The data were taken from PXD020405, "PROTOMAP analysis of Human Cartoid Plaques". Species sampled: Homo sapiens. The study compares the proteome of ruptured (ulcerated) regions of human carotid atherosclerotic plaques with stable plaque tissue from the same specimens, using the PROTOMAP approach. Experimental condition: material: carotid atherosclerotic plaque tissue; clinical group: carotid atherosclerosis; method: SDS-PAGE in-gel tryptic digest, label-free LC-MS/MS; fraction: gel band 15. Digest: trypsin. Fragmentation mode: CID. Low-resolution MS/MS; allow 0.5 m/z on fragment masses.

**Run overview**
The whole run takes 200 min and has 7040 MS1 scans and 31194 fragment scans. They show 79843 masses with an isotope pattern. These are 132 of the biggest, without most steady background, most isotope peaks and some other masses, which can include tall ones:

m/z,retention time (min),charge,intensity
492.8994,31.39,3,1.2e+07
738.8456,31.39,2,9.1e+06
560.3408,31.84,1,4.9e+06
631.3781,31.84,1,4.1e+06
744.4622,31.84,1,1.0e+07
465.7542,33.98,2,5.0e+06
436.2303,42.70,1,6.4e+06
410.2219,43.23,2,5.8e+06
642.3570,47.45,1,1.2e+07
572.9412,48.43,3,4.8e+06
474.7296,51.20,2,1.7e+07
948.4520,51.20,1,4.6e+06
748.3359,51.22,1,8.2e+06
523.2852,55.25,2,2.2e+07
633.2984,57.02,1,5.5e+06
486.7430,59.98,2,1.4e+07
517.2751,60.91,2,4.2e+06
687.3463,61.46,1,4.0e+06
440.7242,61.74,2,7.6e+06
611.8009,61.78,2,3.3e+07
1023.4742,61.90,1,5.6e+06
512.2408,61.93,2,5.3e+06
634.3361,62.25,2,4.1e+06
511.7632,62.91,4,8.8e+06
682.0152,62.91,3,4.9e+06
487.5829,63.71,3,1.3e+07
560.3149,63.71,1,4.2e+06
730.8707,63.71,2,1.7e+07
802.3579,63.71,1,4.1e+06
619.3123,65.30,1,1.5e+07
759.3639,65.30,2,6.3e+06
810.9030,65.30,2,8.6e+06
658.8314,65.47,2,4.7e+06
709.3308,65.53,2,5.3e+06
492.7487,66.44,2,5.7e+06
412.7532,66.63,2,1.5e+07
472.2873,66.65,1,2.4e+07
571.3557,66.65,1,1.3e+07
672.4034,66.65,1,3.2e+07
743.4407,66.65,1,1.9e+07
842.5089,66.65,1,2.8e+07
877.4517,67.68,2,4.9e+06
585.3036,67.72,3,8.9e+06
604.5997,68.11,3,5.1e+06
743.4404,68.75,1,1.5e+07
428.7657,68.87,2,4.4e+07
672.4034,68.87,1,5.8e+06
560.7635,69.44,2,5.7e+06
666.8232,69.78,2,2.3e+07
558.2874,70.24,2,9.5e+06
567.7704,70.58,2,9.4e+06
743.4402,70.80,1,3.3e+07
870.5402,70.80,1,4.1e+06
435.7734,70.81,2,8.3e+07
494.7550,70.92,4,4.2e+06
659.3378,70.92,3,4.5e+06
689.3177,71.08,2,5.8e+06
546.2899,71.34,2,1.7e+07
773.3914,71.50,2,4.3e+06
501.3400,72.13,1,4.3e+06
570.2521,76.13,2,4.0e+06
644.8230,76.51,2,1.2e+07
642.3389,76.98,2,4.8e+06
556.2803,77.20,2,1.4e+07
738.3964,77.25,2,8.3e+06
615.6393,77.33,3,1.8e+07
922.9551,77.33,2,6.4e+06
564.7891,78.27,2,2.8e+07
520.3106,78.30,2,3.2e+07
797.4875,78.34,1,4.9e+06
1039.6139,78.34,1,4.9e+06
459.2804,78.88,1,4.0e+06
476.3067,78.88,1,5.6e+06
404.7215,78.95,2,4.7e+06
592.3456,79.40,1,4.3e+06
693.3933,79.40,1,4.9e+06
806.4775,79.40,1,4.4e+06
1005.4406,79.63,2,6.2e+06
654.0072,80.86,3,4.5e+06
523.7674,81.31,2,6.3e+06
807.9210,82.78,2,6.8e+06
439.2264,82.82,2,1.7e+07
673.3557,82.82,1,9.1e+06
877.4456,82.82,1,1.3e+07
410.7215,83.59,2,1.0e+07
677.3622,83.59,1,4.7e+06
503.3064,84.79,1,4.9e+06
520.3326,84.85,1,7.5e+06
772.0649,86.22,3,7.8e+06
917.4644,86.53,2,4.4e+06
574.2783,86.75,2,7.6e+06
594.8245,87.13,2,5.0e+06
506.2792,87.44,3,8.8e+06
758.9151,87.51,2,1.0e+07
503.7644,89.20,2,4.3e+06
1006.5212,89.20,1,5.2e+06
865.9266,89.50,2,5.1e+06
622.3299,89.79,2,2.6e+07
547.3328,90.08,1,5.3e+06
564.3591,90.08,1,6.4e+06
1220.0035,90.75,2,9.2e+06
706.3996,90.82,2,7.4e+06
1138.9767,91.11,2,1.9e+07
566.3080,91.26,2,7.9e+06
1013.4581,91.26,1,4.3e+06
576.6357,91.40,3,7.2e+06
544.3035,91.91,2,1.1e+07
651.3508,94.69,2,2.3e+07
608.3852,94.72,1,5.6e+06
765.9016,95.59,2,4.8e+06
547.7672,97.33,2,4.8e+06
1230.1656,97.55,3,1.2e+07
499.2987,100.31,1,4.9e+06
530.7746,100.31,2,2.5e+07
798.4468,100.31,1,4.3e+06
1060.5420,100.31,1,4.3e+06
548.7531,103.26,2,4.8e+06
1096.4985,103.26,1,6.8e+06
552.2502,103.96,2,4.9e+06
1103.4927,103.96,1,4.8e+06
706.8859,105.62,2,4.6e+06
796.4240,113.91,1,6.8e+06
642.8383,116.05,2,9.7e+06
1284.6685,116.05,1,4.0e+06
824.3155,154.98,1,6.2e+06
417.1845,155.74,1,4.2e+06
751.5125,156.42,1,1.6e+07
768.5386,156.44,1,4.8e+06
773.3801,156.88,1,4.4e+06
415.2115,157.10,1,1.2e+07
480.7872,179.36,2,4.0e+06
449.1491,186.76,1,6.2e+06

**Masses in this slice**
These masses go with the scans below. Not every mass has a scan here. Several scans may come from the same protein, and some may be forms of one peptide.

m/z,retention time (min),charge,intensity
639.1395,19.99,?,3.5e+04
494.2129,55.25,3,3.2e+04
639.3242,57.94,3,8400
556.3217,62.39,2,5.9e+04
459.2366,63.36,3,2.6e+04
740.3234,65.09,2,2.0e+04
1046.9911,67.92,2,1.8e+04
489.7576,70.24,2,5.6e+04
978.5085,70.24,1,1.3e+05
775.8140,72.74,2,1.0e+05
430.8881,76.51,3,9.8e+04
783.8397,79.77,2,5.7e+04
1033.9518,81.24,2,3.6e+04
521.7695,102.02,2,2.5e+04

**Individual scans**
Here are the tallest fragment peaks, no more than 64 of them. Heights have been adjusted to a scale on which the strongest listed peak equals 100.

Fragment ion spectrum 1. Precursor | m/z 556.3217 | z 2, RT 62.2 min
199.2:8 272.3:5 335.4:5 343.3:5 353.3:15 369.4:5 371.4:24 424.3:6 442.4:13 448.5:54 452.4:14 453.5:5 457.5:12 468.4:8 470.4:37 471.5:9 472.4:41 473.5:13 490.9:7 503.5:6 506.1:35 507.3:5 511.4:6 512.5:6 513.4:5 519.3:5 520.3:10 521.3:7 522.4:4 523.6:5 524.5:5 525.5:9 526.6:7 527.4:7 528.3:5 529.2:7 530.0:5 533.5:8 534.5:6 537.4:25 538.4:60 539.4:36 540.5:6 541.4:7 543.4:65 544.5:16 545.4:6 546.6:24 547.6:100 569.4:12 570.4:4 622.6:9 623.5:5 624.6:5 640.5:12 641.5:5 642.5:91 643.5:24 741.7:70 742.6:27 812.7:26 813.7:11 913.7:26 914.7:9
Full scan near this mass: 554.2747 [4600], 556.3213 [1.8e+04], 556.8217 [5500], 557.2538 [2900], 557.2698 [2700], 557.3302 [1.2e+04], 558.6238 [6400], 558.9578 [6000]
Candidate: TPTAVVAPVEK
Match probability: 0.99
Ion assignments:
547.6 precursor-H2O^2
642.5 y6
741.7 y7
543.4 y5
472.4 y4
470.4 b5
506.1 y10^2
742.6 y7 13C
812.7 y8
913.7 y9
371.4 b4 or y7^2
643.5 y6 13C
544.5 y5 13C
353.3 b4-H2O
452.4 b5-H2O
473.5 y4 13C
442.4 a5
640.5 b7
457.5 y9^2
569.4 b6
813.7 y8 13C
471.5 b5 13C
914.7 y9 13C
622.6 b7-H2O
525.5 y5-H2O
199.2 b2
541.4 a6
343.3 a4
453.5 b5-H2O 13C
624.6 y6-H2O
623.5 b7-H2O 13C
641.5 b7 13C
570.4 b6 13C

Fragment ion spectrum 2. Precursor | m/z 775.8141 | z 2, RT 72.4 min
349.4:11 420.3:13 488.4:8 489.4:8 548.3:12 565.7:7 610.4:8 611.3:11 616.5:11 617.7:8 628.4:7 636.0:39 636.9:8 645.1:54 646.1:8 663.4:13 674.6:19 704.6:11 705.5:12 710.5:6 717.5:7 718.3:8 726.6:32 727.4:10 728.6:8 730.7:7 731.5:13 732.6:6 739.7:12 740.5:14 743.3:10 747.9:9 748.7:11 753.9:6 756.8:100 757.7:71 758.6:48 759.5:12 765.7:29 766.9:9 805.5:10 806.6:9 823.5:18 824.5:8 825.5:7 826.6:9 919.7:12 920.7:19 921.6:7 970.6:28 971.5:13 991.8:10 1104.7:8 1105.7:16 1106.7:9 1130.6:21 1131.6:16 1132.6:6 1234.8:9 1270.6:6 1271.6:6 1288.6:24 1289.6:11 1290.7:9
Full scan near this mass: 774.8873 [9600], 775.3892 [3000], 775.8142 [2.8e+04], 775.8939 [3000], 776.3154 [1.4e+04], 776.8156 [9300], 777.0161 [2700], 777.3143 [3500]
Candidate: VYGTC(cam)FC(cam)DQAC(pam)R
Match probability: 0.70
Ion assignments:
645.1 y10^2
636.0 y10-H2O^2
726.6 y11^2
970.6 y7
1288.6 y10
1130.6 y8
823.5 y6
663.4 y5
971.5 y7 13C
420.3 y3
548.3 y4
1289.6 y10 13C
616.5 y9^2
349.4 y2
824.5 y6 13C
717.5 y11-H2O^2
1271.6 y10-NH3
710.5 b6-H2O
1270.6 y10-H2O

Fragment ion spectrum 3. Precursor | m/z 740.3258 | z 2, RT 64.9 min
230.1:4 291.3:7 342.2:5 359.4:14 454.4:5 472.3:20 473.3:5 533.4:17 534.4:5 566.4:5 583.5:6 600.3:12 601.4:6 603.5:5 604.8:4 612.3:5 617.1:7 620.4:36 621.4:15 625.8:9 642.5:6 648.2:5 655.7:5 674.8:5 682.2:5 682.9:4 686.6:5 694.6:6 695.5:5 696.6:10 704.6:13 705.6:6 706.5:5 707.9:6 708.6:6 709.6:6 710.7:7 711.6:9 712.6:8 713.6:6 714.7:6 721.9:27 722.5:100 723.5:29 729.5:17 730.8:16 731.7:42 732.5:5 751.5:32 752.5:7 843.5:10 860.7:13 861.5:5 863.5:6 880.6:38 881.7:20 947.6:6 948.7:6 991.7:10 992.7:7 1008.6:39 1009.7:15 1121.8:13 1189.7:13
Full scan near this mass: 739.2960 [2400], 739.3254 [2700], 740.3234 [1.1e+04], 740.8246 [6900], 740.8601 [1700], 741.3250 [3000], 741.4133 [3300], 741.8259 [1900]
Candidate: DNELQEMSNQGSK
Match probability: 0.99
Ion assignments:
731.7 precursor-H2O^2
1008.6 y9
880.6 y8
620.4 y6
751.5 y7
881.7 y8 13C
472.3 b4
533.4 y5
729.5 b6
1009.7 y9 13C
621.4 y6 13C
359.4 b3
1121.8 y10
1189.7 b10
860.7 b7
600.3 b5
843.5 b7-NH3
991.7 y9-NH3
625.8 y11^2
711.6 b6-H2O
752.5 y7 13C
992.7 y9-NH3 13C
291.3 y3
947.6 b8
583.5 b5-NH3
863.5 y8-NH3
603.5 y6-NH3
534.4 y5 13C
454.4 b4-H2O
861.5 b7 13C
473.3 b4 13C
342.2 b3-NH3
230.1 b2

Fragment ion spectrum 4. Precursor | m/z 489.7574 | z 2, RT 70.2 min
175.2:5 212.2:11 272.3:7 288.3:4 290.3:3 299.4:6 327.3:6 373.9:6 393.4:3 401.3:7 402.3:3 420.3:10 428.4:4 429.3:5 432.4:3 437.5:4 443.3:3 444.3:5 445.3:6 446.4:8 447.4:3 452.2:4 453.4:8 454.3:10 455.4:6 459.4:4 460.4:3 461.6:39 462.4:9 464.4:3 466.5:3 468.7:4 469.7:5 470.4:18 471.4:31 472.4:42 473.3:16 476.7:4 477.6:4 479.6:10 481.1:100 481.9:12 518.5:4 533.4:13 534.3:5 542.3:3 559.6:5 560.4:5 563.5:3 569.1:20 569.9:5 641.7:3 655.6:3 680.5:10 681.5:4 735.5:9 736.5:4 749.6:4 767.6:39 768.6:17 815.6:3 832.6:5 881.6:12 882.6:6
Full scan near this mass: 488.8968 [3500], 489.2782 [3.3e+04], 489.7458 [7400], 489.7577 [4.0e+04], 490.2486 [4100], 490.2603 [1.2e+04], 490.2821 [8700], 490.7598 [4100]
Candidate: PNSFIC(cam)LK
Match probability: 0.99
Ion assignments:
481.1 precursor-H2O^2
767.6 y6
768.6 y6 13C
533.4 y4
881.6 y7
212.2 b2
420.3 y3
680.5 y5
446.4 b4
882.6 y7 13C
299.4 b3
429.3 b4-NH3
534.3 y4 13C
832.6 b7
749.6 y6-H2O
681.5 y5 13C
428.4 b4-H2O
447.4 b4 13C

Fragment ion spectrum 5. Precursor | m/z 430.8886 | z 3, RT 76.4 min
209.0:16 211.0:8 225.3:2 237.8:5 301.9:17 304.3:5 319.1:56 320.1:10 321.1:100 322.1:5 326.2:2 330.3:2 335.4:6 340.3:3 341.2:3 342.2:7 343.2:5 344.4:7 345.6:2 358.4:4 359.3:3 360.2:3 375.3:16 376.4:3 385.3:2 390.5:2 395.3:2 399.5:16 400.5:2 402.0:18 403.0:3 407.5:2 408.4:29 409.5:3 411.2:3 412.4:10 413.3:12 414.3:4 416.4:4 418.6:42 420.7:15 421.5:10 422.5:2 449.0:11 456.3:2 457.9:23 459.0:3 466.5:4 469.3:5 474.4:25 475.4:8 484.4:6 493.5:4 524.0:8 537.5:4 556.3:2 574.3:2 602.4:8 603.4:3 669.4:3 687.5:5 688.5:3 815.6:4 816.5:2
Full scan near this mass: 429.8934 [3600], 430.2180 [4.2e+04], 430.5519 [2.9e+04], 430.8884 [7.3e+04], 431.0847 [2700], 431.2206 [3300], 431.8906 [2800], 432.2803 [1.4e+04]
Candidate: (ac)-M(ox)ERVNETVVR
Match probability: 0.85
Ion assignments:
319.1 b2
474.4 y4
556.3 b4-H2O
456.3 y4-H2O
574.3 b4

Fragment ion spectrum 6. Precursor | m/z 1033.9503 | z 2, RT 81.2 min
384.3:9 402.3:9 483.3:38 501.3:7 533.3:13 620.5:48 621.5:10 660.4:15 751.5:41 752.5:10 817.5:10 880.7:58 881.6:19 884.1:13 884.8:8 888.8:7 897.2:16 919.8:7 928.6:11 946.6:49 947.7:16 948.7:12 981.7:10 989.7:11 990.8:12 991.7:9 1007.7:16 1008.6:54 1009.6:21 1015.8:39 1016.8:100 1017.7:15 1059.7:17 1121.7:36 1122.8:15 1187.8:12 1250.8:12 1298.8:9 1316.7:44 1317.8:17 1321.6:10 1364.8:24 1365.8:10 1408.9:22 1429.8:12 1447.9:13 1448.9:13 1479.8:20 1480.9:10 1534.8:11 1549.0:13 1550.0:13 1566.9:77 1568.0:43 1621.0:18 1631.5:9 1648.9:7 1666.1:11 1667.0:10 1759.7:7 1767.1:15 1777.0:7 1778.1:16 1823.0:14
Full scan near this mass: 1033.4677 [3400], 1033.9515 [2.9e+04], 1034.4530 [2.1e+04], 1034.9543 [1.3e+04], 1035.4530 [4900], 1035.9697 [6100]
Compared with scan 3, the neutral mass is about 587.25 Da heavier. Recurring here: that scan's y6, y7, y8, y9 and y10. Moved by the same mass: that scan's b2 to 817.5 (b8 here), b3 to 946.6 (b9 here), b4 to 1059.7 (b10 here), b5 to 1187.8 (b11 here), b6 to 1316.7 (b12 here).
Candidate: GDQTVSDNELQEMSNQGSK
Match probability: 0.99
Ion assignments:
1566.9 y14
880.7 y8
1008.6 y9
946.6 b9
620.5 y6
1316.7 b12
1568.0 y14 13C
751.5 y7
483.3 b5-H2O
1121.7 y10
1364.8 y12
1009.6 y9 13C
1479.8 y13
881.6 y8 13C
1059.7 b10
1317.8 b12 13C
947.7 b9 13C
1122.8 y10 13C
1767.1 y16
884.1 y16^2
1448.9 b13 13C
1447.9 b13
1187.8 b11
1429.8 b13-H2O
1250.8 y11
1534.8 b14
928.6 b9-H2O
752.5 y7 13C
1365.8 y12 13C
817.5 b8
621.5 y6 13C
1480.9 y13 13C
384.3 b4-H2O
1298.8 b12-H2O
402.3 b4
501.3 b5
1777.0 b16

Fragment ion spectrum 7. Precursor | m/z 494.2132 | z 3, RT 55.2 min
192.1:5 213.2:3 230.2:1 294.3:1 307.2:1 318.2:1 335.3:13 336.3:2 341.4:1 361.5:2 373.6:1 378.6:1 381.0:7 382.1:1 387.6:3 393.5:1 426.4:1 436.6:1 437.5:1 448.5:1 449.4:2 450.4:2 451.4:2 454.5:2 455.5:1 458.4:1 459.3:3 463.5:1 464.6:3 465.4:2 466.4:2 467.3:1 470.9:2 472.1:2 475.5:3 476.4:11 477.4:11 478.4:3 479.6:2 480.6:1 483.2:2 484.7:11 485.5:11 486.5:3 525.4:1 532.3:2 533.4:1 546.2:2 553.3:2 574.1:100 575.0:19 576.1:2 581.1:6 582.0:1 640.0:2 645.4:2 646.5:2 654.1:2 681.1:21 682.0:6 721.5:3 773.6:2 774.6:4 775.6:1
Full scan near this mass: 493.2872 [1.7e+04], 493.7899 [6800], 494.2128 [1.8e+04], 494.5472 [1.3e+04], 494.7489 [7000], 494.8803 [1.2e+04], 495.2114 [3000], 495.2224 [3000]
Candidate: C(pam)C(cam)PGRDPAC(cam)FAR
Match probability: 0.65
Ion assignments:
574.1 y10^2
335.3 b2
381.0 b6^2
464.6 b8^2
721.5 y6

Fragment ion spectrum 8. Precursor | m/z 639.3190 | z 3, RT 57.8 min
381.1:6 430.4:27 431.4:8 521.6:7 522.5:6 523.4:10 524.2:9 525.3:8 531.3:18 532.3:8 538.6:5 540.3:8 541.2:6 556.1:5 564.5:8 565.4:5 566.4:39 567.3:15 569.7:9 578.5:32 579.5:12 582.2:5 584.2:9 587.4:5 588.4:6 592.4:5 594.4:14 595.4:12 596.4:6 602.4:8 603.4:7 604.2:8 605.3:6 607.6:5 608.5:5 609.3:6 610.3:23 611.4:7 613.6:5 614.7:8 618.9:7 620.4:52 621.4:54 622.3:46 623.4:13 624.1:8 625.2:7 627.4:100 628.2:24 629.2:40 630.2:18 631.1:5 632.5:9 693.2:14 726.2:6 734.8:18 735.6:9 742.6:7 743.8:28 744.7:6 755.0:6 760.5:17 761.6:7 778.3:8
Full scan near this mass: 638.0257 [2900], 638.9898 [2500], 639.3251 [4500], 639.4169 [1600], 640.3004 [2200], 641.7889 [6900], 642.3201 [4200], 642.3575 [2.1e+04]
Candidate: KVQAEDEAN(deam)GLQTTPASR
Match probability: 0.25
Ion assignments:
430.4 y4
531.3 y5
760.5 y7
523.4 y10^2
632.5 y6
431.4 y4 13C
532.3 y5 13C
761.6 y7 13C

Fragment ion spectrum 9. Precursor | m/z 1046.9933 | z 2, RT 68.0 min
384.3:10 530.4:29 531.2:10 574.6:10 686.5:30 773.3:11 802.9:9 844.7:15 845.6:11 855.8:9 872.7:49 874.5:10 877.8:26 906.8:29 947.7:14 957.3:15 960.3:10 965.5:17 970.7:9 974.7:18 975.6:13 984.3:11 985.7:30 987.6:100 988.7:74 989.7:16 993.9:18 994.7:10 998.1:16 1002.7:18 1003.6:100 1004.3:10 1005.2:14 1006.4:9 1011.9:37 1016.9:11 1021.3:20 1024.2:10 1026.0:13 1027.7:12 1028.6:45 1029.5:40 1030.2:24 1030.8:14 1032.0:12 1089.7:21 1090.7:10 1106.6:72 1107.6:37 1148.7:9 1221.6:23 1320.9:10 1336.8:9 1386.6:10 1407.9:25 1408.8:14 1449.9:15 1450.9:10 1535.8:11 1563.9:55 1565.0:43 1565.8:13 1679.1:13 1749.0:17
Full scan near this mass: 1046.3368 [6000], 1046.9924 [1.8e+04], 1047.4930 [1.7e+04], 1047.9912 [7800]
Candidate: C(cam)R(me)EILSVDC(cam)STNNPSQAK
Match probability: 0.25
Also possible: C(cam)RE(me)ILSVDC(cam)STNNPSQAK 0.10
Too few site-determining ions to place the modification firmly.
Ion assignments (best match):
987.6 b8
988.7 b8 13C
1106.6 y10
1563.9 b13
872.7 b7
1565.0 b13 13C
1107.6 y10 13C
686.5 b5
530.4 y5
1407.9 y13
1221.6 y11
1089.7 y10-NH3
1449.9 b12
844.7 a7
1408.8 y13 13C
531.2 y5 13C
1320.9 y12
574.6 b9^2
1450.9 b12 13C
1090.7 y10-NH3 13C
970.7 b8-NH3
855.8 b7-NH3

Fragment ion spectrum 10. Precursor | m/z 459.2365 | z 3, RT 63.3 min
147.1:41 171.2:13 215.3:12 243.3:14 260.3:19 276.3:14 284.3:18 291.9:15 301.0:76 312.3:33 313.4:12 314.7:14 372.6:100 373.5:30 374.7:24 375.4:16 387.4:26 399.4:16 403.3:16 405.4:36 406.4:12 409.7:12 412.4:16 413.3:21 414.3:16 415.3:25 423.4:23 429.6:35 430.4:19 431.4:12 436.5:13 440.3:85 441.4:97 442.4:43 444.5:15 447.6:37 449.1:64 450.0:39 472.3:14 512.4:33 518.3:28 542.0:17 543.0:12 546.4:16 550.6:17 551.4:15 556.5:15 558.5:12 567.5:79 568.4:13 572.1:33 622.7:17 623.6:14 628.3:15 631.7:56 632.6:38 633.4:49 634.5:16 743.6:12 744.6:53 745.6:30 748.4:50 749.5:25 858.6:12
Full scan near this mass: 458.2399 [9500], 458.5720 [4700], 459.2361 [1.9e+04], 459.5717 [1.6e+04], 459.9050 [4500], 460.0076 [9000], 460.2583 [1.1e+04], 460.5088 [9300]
Candidate: M(ox)ELQINIQNTR
Match probability: 0.45
Ion assignments:
631.7 y5 or b5
429.6 b7^2 or y7^2
518.3 b4 or y4
550.6 y9^2
276.3 y2
858.6 b7 or y7

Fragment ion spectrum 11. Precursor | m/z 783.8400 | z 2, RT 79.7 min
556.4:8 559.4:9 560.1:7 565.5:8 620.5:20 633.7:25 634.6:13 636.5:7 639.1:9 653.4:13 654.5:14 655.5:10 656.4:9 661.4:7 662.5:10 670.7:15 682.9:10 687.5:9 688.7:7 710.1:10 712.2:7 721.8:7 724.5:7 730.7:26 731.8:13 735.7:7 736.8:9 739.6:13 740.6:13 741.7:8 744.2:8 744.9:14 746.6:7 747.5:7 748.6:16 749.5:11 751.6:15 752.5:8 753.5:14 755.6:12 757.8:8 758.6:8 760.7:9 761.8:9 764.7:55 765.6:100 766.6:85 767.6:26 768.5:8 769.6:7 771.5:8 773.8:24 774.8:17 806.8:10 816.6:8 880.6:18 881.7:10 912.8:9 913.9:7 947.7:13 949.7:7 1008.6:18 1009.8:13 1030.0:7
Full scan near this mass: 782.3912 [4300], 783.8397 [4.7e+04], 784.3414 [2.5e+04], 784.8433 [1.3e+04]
Compared with scan 3, the neutral mass is about 87.03 Da heavier. Recurring here: scan 3's y6, y7, y8 and y9. Moved by the same mass: scan 3's b4 to 559.4 (b5 here), b5 to 687.5 (b6 here).
Candidate: SDNELQEMSNQGSK
Match probability: 0.55
Ion assignments:
620.5 y6
1008.6 y9
880.6 y8
751.6 y7
1009.8 y9 13C
881.7 y8 13C
559.4 b5
687.5 b6
752.5 y7 13C

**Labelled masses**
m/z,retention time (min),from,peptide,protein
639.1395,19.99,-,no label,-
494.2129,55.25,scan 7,C(pam)C(cam)PGRDPAC(cam)FAR (uncertain),"SBSPON, if the peptide is right"
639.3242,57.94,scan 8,KVQAEDEAN(deam)GLQTTPASR (only a guess),"CLIP1, if the peptide is right"
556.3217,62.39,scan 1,TPTAVVAPVEK,CLIP1
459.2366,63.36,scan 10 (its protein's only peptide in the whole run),M(ox)ELQINIQNTR (only a guess),"ARHGAP10, if the peptide is right (rests on one peptide)"
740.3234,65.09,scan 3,DNELQEMSNQGSK,CLU
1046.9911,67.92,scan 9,C(cam)R(me)EILSVDC(cam)STNNPSQAK (only a guess),"CLU, if the peptide is right"
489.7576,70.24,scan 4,PNSFIC(cam)LK,OGN
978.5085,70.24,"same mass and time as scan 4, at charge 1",PNSFIC(cam)LK,OGN
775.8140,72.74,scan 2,VYGTC(cam)FC(cam)DQAC(pam)R (uncertain),"SBSPON, if the peptide is right"
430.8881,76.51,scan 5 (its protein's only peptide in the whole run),(ac)-M(ox)ERVNETVVR,OR10K2 (rests on one peptide)
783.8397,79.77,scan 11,SDNELQEMSNQGSK (uncertain),"CLU, if the peptide is right"
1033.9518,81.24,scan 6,GDQTVSDNELQEMSNQGSK,CLU
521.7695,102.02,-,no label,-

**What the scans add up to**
- Scans 3 and 6: 2 peptides of Clusterin (CLU, P10909). These scans cover residues 22-40 of its 449 residues. Scans 9 and 11 may belong here too.